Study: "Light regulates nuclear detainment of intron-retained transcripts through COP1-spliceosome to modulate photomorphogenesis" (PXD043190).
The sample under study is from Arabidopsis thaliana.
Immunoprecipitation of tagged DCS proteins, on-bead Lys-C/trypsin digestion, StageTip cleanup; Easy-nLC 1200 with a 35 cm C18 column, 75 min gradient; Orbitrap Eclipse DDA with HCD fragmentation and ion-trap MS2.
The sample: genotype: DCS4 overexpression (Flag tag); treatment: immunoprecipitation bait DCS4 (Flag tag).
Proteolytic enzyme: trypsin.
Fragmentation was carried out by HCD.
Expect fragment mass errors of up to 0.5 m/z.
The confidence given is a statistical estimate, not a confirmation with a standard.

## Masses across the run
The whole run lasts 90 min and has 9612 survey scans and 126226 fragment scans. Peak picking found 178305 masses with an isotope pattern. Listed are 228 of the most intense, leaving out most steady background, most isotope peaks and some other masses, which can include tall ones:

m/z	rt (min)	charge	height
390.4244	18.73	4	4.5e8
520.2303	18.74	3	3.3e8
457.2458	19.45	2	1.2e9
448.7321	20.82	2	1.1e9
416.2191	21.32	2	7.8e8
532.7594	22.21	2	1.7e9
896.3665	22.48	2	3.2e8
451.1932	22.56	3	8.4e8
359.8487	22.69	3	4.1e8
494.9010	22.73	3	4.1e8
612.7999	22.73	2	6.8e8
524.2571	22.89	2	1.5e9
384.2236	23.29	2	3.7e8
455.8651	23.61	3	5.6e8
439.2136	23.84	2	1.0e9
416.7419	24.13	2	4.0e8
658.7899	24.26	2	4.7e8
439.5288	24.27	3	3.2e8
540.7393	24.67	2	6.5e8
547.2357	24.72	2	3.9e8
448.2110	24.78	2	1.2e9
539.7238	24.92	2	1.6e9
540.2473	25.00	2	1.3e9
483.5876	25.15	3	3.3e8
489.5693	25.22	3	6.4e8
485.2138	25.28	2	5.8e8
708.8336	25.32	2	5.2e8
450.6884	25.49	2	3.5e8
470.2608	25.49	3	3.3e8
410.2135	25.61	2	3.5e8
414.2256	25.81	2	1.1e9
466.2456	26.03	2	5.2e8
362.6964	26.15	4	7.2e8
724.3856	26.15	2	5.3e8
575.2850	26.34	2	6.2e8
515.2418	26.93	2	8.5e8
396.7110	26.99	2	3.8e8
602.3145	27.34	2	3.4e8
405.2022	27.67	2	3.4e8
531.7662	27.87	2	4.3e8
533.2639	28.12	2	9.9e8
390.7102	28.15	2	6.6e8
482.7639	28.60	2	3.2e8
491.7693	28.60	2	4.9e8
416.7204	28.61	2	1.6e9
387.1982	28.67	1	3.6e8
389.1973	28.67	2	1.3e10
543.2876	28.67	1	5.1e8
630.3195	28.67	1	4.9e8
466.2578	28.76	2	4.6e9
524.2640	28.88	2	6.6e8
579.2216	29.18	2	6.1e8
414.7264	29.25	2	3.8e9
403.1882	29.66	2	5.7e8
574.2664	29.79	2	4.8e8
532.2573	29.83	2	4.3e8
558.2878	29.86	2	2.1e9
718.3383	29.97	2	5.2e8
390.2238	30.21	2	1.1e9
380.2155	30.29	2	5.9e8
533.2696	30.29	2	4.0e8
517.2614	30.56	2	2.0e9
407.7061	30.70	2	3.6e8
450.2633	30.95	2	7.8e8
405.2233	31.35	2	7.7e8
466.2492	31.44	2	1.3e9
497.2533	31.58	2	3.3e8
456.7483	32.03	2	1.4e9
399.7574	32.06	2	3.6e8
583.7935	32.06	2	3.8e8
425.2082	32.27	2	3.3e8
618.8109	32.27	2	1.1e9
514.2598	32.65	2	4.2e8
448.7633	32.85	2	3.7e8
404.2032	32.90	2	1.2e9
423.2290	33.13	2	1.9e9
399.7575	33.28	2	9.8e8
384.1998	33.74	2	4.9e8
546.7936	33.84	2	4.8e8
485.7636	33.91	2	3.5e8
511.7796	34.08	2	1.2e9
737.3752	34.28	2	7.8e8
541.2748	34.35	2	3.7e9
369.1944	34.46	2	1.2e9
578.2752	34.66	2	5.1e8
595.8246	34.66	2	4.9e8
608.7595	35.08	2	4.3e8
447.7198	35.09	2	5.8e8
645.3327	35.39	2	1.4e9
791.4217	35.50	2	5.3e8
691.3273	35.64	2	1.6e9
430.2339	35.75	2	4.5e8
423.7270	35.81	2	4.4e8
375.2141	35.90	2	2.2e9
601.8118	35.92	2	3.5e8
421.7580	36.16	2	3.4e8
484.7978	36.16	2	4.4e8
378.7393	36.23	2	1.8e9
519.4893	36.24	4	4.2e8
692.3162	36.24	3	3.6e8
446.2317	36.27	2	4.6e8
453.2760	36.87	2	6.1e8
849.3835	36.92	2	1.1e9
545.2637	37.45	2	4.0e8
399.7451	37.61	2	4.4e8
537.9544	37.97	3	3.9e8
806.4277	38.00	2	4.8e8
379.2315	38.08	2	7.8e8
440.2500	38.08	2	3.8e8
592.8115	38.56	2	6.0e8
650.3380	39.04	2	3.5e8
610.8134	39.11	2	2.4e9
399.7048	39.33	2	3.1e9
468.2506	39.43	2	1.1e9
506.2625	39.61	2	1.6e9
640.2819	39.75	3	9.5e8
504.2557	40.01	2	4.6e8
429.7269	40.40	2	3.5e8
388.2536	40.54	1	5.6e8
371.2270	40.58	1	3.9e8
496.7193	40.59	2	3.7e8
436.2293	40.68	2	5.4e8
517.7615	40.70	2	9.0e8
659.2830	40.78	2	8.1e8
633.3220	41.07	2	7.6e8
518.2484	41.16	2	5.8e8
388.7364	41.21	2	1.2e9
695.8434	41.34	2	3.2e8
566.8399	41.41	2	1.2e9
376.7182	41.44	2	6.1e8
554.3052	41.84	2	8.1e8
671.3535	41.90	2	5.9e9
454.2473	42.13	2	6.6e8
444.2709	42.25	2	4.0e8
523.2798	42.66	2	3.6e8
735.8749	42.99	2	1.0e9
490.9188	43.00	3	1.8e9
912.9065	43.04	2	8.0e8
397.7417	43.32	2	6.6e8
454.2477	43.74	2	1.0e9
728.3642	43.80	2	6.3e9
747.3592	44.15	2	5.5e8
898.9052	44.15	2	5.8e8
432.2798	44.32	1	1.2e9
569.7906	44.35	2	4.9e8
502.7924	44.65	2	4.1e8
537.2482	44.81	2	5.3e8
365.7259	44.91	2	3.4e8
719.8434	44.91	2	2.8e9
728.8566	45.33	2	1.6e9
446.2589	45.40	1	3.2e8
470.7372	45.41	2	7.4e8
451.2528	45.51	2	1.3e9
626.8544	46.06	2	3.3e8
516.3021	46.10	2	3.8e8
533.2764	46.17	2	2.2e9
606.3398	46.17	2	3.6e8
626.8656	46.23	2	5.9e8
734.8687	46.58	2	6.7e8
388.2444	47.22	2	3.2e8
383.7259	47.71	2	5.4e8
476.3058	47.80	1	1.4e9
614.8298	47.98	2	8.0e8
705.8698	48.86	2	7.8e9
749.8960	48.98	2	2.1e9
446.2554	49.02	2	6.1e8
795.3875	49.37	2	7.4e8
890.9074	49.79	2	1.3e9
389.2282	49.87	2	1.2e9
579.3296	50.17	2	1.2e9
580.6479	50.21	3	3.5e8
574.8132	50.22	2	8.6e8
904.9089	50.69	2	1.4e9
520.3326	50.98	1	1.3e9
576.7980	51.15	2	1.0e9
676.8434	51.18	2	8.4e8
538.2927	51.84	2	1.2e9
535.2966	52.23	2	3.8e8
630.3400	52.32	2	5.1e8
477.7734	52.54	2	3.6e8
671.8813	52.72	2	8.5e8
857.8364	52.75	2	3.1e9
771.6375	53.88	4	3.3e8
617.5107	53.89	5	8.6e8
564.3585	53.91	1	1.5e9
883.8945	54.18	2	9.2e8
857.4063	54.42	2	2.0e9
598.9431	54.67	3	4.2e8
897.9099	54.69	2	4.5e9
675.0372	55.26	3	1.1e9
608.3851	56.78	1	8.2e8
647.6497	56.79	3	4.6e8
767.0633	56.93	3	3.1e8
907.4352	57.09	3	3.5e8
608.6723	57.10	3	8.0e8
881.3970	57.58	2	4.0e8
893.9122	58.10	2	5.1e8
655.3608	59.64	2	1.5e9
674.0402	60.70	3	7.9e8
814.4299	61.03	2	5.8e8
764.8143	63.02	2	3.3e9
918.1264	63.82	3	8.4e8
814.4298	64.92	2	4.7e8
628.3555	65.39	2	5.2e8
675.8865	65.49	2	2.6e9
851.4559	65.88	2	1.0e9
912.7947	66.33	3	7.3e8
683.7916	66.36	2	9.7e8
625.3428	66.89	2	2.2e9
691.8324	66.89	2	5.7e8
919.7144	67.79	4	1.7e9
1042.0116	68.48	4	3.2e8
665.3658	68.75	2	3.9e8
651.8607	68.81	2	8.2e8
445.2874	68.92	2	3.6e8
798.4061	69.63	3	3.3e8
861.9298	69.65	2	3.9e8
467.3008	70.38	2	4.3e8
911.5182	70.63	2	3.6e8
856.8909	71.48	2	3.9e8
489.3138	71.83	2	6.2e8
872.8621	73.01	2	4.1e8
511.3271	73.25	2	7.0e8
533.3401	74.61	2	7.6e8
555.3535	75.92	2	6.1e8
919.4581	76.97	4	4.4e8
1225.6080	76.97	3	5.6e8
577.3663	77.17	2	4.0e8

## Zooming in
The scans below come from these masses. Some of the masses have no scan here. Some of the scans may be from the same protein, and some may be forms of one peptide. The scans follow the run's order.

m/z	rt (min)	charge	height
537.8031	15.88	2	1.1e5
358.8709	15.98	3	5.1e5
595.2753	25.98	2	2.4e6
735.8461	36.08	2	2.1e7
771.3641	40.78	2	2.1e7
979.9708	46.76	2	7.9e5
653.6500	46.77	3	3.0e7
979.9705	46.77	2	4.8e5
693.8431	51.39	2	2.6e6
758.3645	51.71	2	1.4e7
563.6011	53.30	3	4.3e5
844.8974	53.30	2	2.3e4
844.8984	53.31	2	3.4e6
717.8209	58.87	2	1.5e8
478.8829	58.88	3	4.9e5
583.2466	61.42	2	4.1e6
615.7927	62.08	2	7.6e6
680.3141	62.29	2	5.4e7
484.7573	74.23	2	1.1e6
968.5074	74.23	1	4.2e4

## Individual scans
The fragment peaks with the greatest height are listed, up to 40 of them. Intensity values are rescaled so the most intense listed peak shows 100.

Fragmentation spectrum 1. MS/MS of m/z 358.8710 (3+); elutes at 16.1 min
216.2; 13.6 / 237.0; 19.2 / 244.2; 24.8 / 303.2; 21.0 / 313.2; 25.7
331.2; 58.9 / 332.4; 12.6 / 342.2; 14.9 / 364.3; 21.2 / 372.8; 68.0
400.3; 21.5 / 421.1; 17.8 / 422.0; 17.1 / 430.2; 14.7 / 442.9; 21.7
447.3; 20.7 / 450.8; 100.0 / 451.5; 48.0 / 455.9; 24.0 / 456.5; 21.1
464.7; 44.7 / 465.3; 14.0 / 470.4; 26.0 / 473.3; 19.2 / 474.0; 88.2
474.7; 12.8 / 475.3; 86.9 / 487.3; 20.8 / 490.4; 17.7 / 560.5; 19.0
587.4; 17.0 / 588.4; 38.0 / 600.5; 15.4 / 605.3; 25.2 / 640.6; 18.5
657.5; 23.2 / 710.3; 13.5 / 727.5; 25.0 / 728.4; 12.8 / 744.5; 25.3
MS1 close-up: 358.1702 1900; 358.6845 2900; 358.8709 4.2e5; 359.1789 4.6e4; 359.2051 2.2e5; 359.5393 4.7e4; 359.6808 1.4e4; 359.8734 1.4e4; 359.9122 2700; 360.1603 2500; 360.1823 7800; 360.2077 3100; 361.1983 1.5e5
Identified fragments:
487.3  y4
600.5  y5
657.5  y6
244.2  b2
475.3  b5
588.4  b6
464.7  b9(2+)
455.9  b9-H2O(2+)
303.2  a3
216.2  a2 or y2-H2O
313.2  b3-H2O or y3-H2O
331.2  y3 or b3
372.8  y7(2+) or b7(2+)
744.5  y7 or b7
Candidate: RSSSGLRPSK
Estimated probability: 99%
Alternative assignments: nothing close
From: Serine/arginine-rich splicing factor RS41 (RS41, P92966)

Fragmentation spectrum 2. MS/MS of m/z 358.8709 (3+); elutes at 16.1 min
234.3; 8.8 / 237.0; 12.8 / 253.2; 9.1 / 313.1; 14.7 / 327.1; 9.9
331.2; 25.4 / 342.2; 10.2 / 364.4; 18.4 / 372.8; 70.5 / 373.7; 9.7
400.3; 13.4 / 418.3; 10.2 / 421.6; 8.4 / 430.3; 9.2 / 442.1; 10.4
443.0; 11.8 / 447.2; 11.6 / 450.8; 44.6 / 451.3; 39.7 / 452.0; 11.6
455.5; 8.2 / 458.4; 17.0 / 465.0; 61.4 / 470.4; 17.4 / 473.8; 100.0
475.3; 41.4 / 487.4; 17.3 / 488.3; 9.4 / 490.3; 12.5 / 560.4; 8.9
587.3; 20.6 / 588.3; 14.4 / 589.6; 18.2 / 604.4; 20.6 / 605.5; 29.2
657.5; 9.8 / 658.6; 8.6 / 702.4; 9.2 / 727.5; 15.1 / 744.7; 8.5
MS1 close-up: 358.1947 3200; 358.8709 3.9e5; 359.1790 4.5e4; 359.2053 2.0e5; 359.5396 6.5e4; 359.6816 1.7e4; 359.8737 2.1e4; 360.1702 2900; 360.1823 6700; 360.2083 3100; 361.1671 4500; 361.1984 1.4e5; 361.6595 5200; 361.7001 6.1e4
The same precursor as scan 1 and at about the same time. The peaks in common include scan 1's b5, b9(2+), y4 and y6.
Identified fragments:
234.3  y2
487.4  y4
657.5  y6
418.3  b4
475.3  b5
465.0  b9(2+)
450.8  y9-H2O(2+)
331.2  y3 or b3
372.8  y7(2+) or b7(2+)
Candidate: RSSSGLRPSK
Estimated probability: 99%
Alternative assignments: nothing close
From: Serine/arginine-rich splicing factor RS41 (RS41, P92966)

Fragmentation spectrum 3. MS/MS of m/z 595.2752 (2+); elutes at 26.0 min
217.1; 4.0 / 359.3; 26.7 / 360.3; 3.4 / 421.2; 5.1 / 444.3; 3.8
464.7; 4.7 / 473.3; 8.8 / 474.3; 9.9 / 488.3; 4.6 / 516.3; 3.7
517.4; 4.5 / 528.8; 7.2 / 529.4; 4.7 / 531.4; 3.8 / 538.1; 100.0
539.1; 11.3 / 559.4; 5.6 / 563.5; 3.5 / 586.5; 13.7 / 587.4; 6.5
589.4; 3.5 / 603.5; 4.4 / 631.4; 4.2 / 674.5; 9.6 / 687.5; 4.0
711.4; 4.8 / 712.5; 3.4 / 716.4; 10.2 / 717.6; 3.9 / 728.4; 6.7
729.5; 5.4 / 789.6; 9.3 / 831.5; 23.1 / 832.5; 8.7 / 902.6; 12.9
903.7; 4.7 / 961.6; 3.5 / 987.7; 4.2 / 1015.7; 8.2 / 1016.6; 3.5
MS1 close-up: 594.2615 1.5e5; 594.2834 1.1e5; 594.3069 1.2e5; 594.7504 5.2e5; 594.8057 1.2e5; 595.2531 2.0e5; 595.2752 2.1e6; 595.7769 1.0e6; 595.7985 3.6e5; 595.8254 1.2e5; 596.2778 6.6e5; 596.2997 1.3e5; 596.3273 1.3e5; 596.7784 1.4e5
Identified fragments:
359.3  y3
474.3  y4
603.5  y5
674.5  y6
789.6  y7
473.3  y8(2+)
538.1  y9(2+)
516.3  b4
587.4  b5
716.4  b6
831.5  b7
902.6  b8
1015.7  b9
488.3  a4
559.4  a5
987.7  a9
586.5  parent-H2O(2+)
360.3  y3 isotope
832.5  b7 isotope
903.7  b8 isotope
1016.6  b9 isotope
Candidate: DERDAEDAIR
Estimated probability: 99%
Alternative assignments: nothing close
From: Serine/arginine-rich splicing factor RS41 (RS41, P92966) (or a close relative)

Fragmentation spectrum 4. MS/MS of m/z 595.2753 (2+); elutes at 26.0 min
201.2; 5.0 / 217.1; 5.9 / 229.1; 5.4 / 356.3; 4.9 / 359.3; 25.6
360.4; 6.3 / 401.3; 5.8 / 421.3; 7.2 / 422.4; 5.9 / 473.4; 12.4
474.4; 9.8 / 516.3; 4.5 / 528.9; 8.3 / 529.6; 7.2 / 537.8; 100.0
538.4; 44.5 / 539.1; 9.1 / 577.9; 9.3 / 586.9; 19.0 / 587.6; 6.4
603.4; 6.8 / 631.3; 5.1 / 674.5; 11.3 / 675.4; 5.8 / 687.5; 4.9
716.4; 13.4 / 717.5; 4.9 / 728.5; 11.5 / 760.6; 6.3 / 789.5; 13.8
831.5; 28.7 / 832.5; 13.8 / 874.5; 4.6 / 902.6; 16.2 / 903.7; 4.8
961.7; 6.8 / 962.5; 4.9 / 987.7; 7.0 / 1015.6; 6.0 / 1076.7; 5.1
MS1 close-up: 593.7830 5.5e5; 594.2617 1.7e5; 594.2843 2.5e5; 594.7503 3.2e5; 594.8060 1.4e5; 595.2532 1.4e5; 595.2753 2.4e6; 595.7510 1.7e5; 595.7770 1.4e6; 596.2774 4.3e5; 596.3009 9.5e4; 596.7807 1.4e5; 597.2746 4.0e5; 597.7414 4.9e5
The same precursor as scan 3 and at about the same time. The peaks in common include scan 3's b9, y3, y4, y5, y6, y7, y8(2+) and y9(2+).
Identified fragments:
359.3  y3
474.4  y4
603.4  y5
674.5  y6
789.5  y7
473.4  y8(2+)
537.8  y9(2+)
401.3  b3
516.3  b4
716.4  b6
831.5  b7
902.6  b8
1015.6  b9
528.9  y9-H2O(2+)
217.1  a2
874.5  a8
987.7  a9
360.4  y3 isotope
675.4  y6 isotope
717.5  b6 isotope
832.5  b7 isotope
903.7  b8 isotope
Candidate: DERDAEDAIR
Estimated probability: 99%
Alternative assignments: nothing close
From: Serine/arginine-rich splicing factor RS41 (RS41, P92966) (or a close relative)

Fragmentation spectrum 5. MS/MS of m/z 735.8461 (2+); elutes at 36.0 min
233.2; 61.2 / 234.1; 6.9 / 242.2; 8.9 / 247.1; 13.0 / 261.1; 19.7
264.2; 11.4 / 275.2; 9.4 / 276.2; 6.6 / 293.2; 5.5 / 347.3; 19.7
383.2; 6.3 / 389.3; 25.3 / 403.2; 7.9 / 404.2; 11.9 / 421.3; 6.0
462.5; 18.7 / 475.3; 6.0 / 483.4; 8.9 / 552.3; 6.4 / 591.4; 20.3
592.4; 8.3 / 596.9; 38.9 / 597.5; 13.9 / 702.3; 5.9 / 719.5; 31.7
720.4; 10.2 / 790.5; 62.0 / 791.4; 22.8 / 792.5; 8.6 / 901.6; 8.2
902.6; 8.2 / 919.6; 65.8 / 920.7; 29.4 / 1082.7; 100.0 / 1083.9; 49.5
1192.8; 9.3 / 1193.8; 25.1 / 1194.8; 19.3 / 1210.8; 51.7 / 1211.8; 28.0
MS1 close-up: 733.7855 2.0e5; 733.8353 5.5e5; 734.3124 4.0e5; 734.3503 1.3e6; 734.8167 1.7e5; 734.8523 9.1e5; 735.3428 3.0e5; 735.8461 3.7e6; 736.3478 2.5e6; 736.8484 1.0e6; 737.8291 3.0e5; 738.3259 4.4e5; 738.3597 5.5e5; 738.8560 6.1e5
Identified fragments:
347.3  y3
462.5  y4
591.4  y5
719.5  y6
790.5  y7
919.6  y8
1082.7  y9
1210.8  y10
261.1  b2
389.3  b3
552.3  b4
702.3  y6-NH3
901.6  y8-H2O
1192.8  y10-H2O
1193.8  y10-NH3
596.9  y10-H2O(2+)
233.2  a2
592.4  y5 isotope
720.4  y6 isotope
791.4  y7 isotope
920.7  y8 isotope
1083.9  y9 isotope
1194.8  y10-NH3 isotope
1211.8  y10 isotope
Candidate: FIQYEAQEDATR
Estimated probability: 99%
Alternative assignments: nothing close
From: Serine/arginine-rich splicing factor RS41 (RS41, P92966) (or a close relative)

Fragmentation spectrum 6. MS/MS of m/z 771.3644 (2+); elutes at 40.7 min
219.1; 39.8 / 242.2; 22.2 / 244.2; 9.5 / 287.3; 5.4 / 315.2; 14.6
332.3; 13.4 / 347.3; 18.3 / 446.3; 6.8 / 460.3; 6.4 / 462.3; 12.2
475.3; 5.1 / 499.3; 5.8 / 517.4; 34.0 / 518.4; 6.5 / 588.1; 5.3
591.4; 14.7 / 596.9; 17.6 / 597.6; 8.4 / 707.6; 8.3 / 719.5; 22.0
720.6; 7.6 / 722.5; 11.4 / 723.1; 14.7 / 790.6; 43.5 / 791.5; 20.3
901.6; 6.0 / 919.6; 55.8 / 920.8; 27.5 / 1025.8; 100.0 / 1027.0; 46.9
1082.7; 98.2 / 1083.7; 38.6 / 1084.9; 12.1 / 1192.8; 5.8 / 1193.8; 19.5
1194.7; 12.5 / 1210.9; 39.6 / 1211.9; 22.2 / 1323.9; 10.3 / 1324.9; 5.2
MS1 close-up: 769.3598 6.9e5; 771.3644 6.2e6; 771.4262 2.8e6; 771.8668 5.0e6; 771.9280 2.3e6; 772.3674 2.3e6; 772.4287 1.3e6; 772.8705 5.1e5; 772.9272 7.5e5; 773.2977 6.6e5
Relative to scan 5, this peptide measures about 71.04 Da heavier. Shared peaks include scan 5's y3, y4, y5, y6, y7, y8, y9 and y10. Moved by the same mass: that scan's b2 to 332.3 (b3 here).
Identified fragments:
347.3  y3
462.3  y4
591.4  y5
719.5  y6
790.6  y7
919.6  y8
1082.7  y9
1210.9  y10
1323.9  y11
219.1  b2
332.3  b3
901.6  y8-H2O
1192.8  y10-H2O
1193.8  y10-NH3
596.9  y10-H2O(2+)
720.6  y6 isotope
791.5  y7 isotope
920.8  y8 isotope
1083.7  y9 isotope
1194.7  y10-NH3 isotope
1211.9  y10 isotope
1324.9  y11 isotope
Candidate: AFIQYEAQEDATR
Estimated probability: 99%
Alternative assignments: nothing close
From: Serine/arginine-rich splicing factor RS41 (RS41, P92966) (or a close relative)

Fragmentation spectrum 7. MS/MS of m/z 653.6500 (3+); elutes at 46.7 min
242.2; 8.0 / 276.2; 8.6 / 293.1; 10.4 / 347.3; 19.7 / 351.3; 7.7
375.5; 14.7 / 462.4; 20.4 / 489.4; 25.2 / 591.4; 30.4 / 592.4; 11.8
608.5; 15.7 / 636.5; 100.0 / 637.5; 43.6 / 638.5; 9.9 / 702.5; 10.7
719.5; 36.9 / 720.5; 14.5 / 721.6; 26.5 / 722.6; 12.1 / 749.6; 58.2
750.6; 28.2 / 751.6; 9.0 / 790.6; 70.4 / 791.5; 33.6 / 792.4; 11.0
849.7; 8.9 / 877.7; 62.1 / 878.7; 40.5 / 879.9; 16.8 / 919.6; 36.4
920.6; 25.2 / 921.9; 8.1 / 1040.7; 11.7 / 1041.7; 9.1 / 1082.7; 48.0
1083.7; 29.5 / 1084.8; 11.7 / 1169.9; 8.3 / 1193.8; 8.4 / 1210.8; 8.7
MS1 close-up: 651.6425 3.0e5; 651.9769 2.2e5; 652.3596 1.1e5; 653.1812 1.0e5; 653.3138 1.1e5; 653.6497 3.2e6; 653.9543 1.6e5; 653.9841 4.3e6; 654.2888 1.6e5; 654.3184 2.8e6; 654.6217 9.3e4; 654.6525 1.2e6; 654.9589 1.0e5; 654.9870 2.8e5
Relative to scan 6, this peptide measures about 417.21 Da heavier. The peaks in common include scan 6's y3, y4, y5, y6, y7, y8, y9 and y10. Moved by the same mass: scan 6's b2 to 636.5 (b5 here).
Identified fragments:
276.2  y2
347.3  y3
462.4  y4
591.4  y5
719.5  y6
790.6  y7
919.6  y8
1082.7  y9
1210.8  y10
489.4  b4
636.5  b5
375.5  b6(2+)
877.7  b7
1040.7  b8
1169.9  b9
702.5  y6-NH3
351.3  y6-H2O(2+)
608.5  a5
721.6  a6
749.6  b6 or b12(2+)
592.4  y5 isotope
637.5  b5 isotope
720.5  y6 isotope
791.5  y7 isotope
878.7  b7 isotope
920.6  y8 isotope
1041.7  b8 isotope
1083.7  y9 isotope
Candidate: RNFAFIQYEAQEDATR
Estimated probability: 99%
Alternative assignments: nothing close
From: Serine/arginine-rich splicing factor RS41 (RS41, P92966) (or a close relative)

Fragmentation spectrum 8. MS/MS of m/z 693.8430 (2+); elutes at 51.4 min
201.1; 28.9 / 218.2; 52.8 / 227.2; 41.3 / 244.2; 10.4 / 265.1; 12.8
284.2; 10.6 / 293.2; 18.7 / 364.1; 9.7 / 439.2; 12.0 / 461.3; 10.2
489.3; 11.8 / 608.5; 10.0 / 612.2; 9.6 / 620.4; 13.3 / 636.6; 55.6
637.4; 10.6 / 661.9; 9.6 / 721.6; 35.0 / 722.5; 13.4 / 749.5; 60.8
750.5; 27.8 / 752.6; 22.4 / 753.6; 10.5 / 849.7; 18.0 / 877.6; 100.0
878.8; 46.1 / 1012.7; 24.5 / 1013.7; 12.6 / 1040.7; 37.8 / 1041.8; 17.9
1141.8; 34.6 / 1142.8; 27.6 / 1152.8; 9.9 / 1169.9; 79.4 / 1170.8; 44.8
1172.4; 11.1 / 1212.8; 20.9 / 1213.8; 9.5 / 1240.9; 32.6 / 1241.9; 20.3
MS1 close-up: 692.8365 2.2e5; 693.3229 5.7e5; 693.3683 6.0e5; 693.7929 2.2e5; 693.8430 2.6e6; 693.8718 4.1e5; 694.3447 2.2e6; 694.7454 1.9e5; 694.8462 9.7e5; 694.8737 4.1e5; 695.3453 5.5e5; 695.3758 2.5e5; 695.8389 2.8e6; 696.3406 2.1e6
Relative to scan 7, the neutral mass is about 572.26 Da lighter. Recurring here: that scan's b4, b5, b7, b8 and b9. Moved by the same mass: scan 7's y7 to 218.2 (y2 here).
Identified fragments:
218.2  y2
489.3  b4
636.6  b5
749.5  b6
877.6  b7
1040.7  b8
1169.9  b9
1240.9  b10
620.4  y5-H2O
1152.8  b9-NH3
608.5  a5
849.7  a7
1012.7  a8
1212.8  y10-H2O or a10
637.4  b5 isotope
750.5  b6 isotope
878.8  b7 isotope
1041.8  b8 isotope
1170.8  b9 isotope
1241.9  b10 isotope
Candidate: RNFAFIQYEAQ
Estimated probability: 99%
Alternative assignments: nothing close
From: Serine/arginine-rich splicing factor RS41 (RS41, P92966) (or a close relative)

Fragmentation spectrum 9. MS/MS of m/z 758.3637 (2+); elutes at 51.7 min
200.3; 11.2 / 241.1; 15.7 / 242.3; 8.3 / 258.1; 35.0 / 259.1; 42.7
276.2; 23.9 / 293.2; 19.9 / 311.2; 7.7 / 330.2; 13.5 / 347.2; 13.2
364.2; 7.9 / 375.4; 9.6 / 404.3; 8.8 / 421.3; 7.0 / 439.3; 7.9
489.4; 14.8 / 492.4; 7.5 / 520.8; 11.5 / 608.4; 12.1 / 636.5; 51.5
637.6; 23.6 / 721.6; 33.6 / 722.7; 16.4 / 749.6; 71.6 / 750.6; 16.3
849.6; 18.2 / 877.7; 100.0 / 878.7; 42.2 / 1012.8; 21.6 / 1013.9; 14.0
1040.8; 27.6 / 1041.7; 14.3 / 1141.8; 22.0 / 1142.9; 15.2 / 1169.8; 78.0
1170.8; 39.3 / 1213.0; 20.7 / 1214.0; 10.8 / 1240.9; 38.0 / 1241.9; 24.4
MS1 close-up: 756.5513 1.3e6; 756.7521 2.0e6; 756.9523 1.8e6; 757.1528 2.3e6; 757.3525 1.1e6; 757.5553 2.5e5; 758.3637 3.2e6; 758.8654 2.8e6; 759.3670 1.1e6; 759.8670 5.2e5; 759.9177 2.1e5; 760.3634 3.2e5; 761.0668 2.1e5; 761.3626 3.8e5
Against scan 8, this peptide measures about 129.04 Da heavier. The peaks in common include scan 8's b4, b5, b7, b8, b9 and b10. Moved by the same mass: that scan's y2 to 347.2 (y3 here).
Identified fragments:
276.2  y2
347.2  y3
489.4  b4
636.5  b5
877.7  b7
439.3  b7(2+)
1040.8  b8
1169.8  b9
1240.9  b10
330.2  y3-NH3
608.4  a5
849.6  a7
1012.8  a8
1141.8  a9
637.6  b5 isotope
878.7  b7 isotope
1041.7  b8 isotope
1170.8  b9 isotope
1241.9  b10 isotope
Candidate: RNFAFIQYEAQE
Estimated probability: 99%
Alternative assignments: nothing close
From: Serine/arginine-rich splicing factor RS41 (RS41, P92966) (or a close relative)

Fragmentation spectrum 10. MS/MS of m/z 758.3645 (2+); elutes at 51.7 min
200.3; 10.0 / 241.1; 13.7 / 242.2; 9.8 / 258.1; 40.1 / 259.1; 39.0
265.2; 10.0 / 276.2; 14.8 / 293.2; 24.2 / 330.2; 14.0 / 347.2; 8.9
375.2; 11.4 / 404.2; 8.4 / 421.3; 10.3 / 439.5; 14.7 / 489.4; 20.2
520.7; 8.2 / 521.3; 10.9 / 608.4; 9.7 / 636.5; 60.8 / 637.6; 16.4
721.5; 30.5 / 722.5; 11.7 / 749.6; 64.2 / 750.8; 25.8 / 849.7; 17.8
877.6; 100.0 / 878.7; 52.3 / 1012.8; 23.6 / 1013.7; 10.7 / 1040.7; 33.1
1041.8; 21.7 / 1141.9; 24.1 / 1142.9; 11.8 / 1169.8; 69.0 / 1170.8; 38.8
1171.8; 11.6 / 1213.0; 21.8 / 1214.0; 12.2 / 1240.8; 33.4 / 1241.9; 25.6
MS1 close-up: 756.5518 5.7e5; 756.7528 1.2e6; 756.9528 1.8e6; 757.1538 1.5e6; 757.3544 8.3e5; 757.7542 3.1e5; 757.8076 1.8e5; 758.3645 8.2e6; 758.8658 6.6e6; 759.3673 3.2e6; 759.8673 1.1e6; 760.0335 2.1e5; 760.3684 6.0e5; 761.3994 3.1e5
Same precursor as scan 9 and at about the same time. Recurring here: that scan's b5, b7, b7(2+), b8, b9, b10, y2 and y3.
Identified fragments:
276.2  y2
347.2  y3
489.4  b4
636.5  b5
877.6  b7
439.5  b7(2+)
1040.7  b8
1169.8  b9
1240.8  b10
330.2  y3-NH3
608.4  a5
637.6  b5 isotope
878.7  b7 isotope
1041.8  b8 isotope
1170.8  b9 isotope
1241.9  b10 isotope
Candidate: RNFAFIQYEAQE
Estimated probability: 99%
Alternative assignments: nothing close
From: Serine/arginine-rich splicing factor RS41 (RS41, P92966) (or a close relative)

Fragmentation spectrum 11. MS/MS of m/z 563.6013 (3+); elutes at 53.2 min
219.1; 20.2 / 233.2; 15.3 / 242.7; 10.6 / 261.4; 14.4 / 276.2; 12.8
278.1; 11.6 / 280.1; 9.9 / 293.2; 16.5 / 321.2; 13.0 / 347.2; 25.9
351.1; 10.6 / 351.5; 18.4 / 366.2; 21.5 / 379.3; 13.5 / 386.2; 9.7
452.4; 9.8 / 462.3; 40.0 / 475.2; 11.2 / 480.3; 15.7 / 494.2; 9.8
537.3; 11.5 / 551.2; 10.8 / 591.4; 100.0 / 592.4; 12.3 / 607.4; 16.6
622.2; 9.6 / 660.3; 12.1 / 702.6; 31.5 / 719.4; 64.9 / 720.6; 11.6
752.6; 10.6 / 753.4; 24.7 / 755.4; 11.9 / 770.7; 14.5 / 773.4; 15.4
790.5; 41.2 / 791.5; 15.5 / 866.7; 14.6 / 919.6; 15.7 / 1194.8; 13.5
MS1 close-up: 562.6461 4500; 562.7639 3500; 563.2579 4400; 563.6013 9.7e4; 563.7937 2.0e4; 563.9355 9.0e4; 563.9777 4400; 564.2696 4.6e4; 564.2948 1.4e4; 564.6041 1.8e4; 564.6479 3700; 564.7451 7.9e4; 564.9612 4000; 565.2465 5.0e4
Compared with scan 6, the neutral mass is about 147.07 Da heavier. Recurring here: scan 6's y3, y4, y5, y6, y7 and y8. Moved by the same mass: scan 6's b2 to 366.2 (b3 here).
Identified fragments:
276.2  y2
347.2  y3
462.3  y4
591.4  y5
719.4  y6
790.5  y7
919.6  y8
219.1  b2
366.2  b3
607.4  b5
773.4  y7-NH3
753.4  b6-NH3
592.4  y5 isotope
720.6  y6 isotope
791.5  y7 isotope
Candidate: FAFIQYEAQEDATR
Estimated probability: 99%
Alternative assignments: nothing close
From: Serine/arginine-rich splicing factor RS41 (RS41, P92966) (or a close relative)

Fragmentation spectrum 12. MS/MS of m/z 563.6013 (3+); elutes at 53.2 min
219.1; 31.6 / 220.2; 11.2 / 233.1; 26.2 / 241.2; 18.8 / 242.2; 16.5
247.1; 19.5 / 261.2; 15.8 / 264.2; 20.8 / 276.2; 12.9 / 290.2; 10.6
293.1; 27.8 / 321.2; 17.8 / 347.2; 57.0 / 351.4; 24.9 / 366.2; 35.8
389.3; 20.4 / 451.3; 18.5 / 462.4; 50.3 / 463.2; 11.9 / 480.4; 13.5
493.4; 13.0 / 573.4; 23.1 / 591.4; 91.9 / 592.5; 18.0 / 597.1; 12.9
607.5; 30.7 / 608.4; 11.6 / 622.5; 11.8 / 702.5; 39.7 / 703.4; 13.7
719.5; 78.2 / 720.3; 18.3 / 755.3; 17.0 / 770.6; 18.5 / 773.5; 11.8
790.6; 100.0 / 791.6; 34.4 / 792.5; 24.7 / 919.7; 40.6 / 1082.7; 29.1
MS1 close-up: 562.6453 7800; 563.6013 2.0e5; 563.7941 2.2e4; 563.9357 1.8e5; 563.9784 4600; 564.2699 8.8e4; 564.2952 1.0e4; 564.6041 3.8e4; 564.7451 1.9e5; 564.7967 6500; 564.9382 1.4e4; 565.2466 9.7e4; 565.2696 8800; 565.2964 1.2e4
The same precursor as scan 11 and at about the same time. Shared peaks include that scan's b5, y2, y3, y4, y5, y6, y7 and y8.
Identified fragments:
276.2  y2
347.2  y3
462.4  y4
591.4  y5
719.5  y6
790.6  y7
919.7  y8
1082.7  y9
219.1  b2
366.2  b3
607.5  b5
770.6  b6
573.4  y5-H2O
773.5  y7-NH3
597.1  y10-H2O(2+)
463.2  y4 isotope
592.5  y5 isotope
608.4  b5 isotope
791.6  y7 isotope
Candidate: FAFIQYEAQEDATR
Estimated probability: 99%
Alternative assignments: nothing close
From: Serine/arginine-rich splicing factor RS41 (RS41, P92966) (or a close relative)

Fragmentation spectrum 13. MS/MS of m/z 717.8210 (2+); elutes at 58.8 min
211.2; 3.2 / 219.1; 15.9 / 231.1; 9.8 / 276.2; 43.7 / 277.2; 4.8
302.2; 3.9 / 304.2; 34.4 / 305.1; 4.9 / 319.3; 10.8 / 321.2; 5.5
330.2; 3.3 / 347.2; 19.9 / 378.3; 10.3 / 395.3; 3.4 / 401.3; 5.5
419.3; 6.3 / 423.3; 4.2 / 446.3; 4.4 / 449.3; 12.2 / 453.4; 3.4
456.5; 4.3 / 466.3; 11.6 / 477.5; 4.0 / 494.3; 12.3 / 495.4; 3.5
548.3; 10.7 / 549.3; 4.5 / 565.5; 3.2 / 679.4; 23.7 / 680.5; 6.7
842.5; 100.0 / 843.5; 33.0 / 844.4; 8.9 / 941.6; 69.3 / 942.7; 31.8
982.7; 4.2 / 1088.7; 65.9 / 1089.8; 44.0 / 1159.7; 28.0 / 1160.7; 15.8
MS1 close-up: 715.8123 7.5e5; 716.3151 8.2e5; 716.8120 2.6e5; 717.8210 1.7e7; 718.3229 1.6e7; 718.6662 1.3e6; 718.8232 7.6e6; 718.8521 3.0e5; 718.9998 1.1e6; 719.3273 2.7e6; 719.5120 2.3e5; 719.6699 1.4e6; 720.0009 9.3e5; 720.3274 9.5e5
Identified fragments:
304.2  y2
419.3  y3
548.3  y4
679.4  y5
842.5  y6
941.6  y7
1088.7  y8
1159.7  y9
276.2  b3
347.2  b4
494.3  b5
401.3  y3-H2O
330.2  b4-NH3
319.3  a4
466.3  a5
565.5  a6
495.4  b5 isotope
549.3  y4 isotope
680.5  y5 isotope
843.5  y6 isotope
942.7  y7 isotope
1089.8  y8 isotope
1160.7  y9 isotope
Candidate: AGFAFVYMEDER
Estimated probability: 99%
Alternative assignments: nothing close
From: Serine/arginine-rich splicing factor RS41 (RS41, P92966) (or a close relative)

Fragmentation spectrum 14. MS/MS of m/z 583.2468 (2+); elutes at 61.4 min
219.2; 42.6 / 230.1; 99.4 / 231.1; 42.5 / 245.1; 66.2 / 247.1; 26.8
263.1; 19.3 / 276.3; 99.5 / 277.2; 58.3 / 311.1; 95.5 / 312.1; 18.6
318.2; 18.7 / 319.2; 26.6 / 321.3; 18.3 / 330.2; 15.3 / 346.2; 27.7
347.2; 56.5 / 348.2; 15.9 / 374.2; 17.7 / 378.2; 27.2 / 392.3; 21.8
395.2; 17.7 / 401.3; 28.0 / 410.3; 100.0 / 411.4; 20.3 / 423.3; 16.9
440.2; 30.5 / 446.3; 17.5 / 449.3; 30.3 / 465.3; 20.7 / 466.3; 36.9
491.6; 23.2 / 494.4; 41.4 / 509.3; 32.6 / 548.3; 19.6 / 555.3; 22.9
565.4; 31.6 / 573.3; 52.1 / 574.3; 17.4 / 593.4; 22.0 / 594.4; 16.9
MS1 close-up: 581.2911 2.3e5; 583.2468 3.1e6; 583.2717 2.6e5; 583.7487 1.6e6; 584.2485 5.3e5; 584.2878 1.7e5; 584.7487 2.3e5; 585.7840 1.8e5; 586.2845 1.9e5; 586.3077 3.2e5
Relative to scan 13, this peptide measures about 269.15 Da lighter. Recurring here: scan 13's b3, b4 and b5. Moved by the same mass: scan 13's y5 to 410.3 (y3 here), y6 to 573.3 (y4 here).
Identified fragments:
263.1  y2
410.3  y3
573.3  y4
276.3  b3
347.2  b4
494.4  b5
593.4  b6
392.3  y3-H2O
555.3  y4-H2O
319.2  a4
411.4  y3 isotope
Candidate: AGFAFVYM(+15.99)ED
Estimated probability: 99%
Alternative assignments: nothing close
From: Serine/arginine-rich splicing factor RS41 (RS41, P92966) (or a close relative)

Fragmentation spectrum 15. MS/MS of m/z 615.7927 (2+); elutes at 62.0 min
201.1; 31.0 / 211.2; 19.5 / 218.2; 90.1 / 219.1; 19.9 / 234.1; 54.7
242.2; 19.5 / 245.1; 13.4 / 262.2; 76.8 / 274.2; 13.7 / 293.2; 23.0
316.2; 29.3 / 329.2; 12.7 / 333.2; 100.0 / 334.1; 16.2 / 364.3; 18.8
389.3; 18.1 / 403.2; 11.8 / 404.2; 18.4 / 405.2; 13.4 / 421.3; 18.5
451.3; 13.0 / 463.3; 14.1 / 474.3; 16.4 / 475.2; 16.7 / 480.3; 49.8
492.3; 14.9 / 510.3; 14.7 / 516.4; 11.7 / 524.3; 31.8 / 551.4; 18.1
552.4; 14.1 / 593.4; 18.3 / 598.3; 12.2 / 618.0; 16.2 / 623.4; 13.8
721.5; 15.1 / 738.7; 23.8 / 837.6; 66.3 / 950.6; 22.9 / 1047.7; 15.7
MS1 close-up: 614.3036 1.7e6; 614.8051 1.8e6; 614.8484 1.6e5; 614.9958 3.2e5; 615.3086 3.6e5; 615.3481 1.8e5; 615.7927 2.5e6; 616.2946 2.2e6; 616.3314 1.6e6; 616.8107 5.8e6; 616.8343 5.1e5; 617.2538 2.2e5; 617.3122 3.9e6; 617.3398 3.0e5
Against scan 8, the neutral mass is about 156.10 Da lighter. Shared peaks include that scan's y2. Moved by the same mass: that scan's b4 to 333.2 (b3 here), b5 to 480.3 (b4 here), b6 to 593.4 (b5 here), b7 to 721.5 (b6 here).
Identified fragments:
218.2  y2
510.3  y4
262.2  b2
333.2  b3
480.3  b4
593.4  b5
721.5  b6
201.1  y2-NH3
329.2  y3-H2O
492.3  y4-H2O
245.1  b2-NH3
316.2  b3-NH3
463.3  b4-NH3
234.1  a2
Candidate: NFAFIQYEAQ
Estimated probability: 98%
Alternative assignments: nothing close
From: Serine/arginine-rich splicing factor RS41 (RS41, P92966) (or a close relative)

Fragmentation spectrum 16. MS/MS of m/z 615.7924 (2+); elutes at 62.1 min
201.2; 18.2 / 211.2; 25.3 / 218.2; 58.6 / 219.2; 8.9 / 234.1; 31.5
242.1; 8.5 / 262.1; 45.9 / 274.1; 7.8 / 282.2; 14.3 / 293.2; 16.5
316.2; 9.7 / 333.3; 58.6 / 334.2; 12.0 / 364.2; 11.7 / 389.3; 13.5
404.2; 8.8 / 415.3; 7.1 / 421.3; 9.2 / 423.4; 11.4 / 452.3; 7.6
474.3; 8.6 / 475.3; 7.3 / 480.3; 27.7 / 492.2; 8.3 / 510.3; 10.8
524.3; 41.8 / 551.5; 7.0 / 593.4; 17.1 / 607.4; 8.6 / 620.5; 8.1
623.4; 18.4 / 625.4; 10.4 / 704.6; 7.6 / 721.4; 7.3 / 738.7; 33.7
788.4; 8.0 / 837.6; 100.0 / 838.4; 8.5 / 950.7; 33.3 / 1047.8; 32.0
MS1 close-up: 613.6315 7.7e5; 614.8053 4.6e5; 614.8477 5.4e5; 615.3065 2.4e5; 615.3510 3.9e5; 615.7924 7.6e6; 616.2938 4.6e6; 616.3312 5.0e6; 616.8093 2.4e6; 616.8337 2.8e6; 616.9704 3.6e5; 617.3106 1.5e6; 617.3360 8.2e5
Same precursor as scan 15 and at about the same time. The peaks in common include that scan's b2, b3, b4, b5, b6, y2 and y4.
Identified fragments:
218.2  y2
510.3  y4
262.1  b2
333.3  b3
480.3  b4
593.4  b5
721.4  b6
201.2  y2-NH3
492.2  y4-H2O
316.2  b3-NH3
704.6  b6-NH3
234.1  a2
452.3  a4
Candidate: NFAFIQYEAQ
Estimated probability: 99%
Alternative assignments: nothing close
From: Serine/arginine-rich splicing factor RS41 (RS41, P92966) (or a close relative)

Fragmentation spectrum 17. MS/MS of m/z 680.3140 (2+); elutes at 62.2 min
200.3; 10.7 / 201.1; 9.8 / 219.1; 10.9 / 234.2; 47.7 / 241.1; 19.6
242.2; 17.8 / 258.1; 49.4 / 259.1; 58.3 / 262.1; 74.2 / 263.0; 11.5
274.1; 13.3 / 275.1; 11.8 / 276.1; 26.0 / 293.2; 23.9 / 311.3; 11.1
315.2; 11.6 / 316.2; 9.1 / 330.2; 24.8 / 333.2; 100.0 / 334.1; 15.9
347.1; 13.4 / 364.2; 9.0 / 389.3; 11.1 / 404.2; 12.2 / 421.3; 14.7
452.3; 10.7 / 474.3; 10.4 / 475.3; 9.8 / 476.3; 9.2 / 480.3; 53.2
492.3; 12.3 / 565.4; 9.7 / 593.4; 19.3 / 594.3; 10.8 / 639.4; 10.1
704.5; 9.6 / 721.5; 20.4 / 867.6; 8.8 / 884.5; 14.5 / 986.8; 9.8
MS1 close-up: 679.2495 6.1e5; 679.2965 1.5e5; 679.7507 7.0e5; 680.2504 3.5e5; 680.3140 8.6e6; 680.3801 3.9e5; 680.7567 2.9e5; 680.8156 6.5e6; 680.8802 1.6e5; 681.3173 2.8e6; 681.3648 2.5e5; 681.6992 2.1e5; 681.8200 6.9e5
Compared with scan 15, this peptide measures about 129.04 Da heavier. Recurring here: scan 15's b2, b3, b4, b5 and b6. Moved by the same mass: scan 15's y2 to 347.1 (y3 here), y4 to 639.4 (y5 here).
Identified fragments:
276.1  y2
347.1  y3
639.4  y5
262.1  b2
333.2  b3
480.3  b4
593.4  b5
721.5  b6
884.5  b7
258.1  y2-H2O
259.1  y2-NH3
330.2  y3-NH3
315.2  b3-H2O
704.5  b6-NH3
234.2  a2
452.3  a4
565.4  a5
Candidate: NFAFIQYEAQE
Estimated probability: 99%
Alternative assignments: nothing close
From: Serine/arginine-rich splicing factor RS41 (RS41, P92966) (or a close relative)

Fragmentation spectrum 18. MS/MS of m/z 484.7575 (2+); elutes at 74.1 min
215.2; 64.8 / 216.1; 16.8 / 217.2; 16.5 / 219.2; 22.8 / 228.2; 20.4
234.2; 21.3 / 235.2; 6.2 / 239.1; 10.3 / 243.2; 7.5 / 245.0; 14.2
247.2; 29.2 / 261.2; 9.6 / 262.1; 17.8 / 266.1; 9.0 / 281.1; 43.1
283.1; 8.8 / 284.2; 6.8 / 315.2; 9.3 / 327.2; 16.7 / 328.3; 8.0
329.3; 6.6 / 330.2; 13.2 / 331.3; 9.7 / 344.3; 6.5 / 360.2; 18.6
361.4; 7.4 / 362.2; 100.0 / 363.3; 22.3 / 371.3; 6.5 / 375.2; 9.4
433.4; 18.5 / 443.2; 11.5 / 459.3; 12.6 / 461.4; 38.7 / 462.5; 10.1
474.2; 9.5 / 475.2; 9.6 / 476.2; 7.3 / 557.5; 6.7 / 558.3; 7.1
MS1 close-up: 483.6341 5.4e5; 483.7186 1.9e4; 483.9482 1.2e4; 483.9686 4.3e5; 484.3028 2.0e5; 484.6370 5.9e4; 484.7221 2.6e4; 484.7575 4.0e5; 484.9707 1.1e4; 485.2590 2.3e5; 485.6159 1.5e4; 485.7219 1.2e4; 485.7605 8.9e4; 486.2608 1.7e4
Identified fragments:
281.1  y2
215.2  b2
362.2  b3
461.4  b4
344.3  b3-H2O
363.3  b3 isotope
462.5  b4 isotope
Candidate: TLFVINFD
Estimated probability: 85%
Alternative assignments: nothing close
From: Serine/arginine-rich splicing factor RS41 (RS41, P92966) (or a close relative)

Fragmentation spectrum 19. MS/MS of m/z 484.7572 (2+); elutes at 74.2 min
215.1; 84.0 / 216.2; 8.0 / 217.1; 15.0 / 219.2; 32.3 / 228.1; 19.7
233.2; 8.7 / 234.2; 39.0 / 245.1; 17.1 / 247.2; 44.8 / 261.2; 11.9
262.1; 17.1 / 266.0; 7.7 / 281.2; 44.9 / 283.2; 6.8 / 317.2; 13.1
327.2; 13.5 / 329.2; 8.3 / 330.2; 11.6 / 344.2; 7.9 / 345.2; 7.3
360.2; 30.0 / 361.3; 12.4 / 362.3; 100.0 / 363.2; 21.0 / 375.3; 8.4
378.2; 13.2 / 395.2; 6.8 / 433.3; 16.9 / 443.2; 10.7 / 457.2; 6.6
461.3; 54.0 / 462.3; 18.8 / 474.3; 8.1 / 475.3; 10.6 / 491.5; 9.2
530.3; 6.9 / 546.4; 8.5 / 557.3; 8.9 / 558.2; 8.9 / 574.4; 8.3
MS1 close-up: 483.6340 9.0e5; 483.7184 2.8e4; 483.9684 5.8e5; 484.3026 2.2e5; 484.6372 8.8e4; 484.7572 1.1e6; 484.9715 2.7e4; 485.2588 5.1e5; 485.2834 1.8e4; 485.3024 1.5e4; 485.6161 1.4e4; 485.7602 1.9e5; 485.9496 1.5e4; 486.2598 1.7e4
Same precursor as scan 18 and at about the same time. Recurring here: scan 18's b2, b3, b4 and y2.
Identified fragments:
281.2  y2
395.2  y3
215.1  b2
362.3  b3
461.3  b4
574.4  b5
378.2  y3-NH3
344.2  b3-H2O
363.2  b3 isotope
462.3  b4 isotope
Candidate: TLFVINFD
Estimated probability: 95%
Alternative assignments: nothing close
From: Serine/arginine-rich splicing factor RS41 (RS41, P92966) (or a close relative)

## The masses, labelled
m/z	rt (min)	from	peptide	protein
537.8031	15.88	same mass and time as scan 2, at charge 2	RSSSGLRPSK	RS41
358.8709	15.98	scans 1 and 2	RSSSGLRPSK	RS41
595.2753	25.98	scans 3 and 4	DERDAEDAIR	RS41 (or a close relative)
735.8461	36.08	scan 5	FIQYEAQEDATR	RS41 (or a close relative)
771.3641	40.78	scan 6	AFIQYEAQEDATR	RS41 (or a close relative)
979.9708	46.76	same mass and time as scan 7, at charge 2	RNFAFIQYEAQEDATR	RS41 (or a close relative)
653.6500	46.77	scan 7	RNFAFIQYEAQEDATR	RS41 (or a close relative)
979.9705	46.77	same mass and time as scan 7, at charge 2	RNFAFIQYEAQEDATR	RS41 (or a close relative)
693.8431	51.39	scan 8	RNFAFIQYEAQ	RS41 (or a close relative)
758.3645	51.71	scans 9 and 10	RNFAFIQYEAQE	RS41 (or a close relative)
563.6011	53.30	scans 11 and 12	FAFIQYEAQEDATR	RS41 (or a close relative)
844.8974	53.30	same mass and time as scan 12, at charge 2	FAFIQYEAQEDATR	RS41 (or a close relative)
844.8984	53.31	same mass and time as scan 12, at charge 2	FAFIQYEAQEDATR	RS41 (or a close relative)
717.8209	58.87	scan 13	AGFAFVYMEDER	RS41 (or a close relative)
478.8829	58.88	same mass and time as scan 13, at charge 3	AGFAFVYMEDER	RS41 (or a close relative)
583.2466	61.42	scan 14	AGFAFVYM(+15.99)ED	RS41 (or a close relative)
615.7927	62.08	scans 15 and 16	NFAFIQYEAQ	RS41 (or a close relative)
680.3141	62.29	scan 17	NFAFIQYEAQE	RS41 (or a close relative)
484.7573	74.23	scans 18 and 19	TLFVINFD	RS41 (or a close relative)
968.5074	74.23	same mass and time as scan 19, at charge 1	TLFVINFD	RS41 (or a close relative)

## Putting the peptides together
- Scans 1, 2, 3, 4, 5, 6, 7, 8, 9, 10, 11, 12, 13, 14, 15, 16, 17, 18 and 19: 13 peptides of Serine/arginine-rich splicing factor RS41 (RS41, P92966). These scans cover residues 35-53, 87-104 and 130-145 of its 356 residues. 12 of the peptides could also come from a close relative.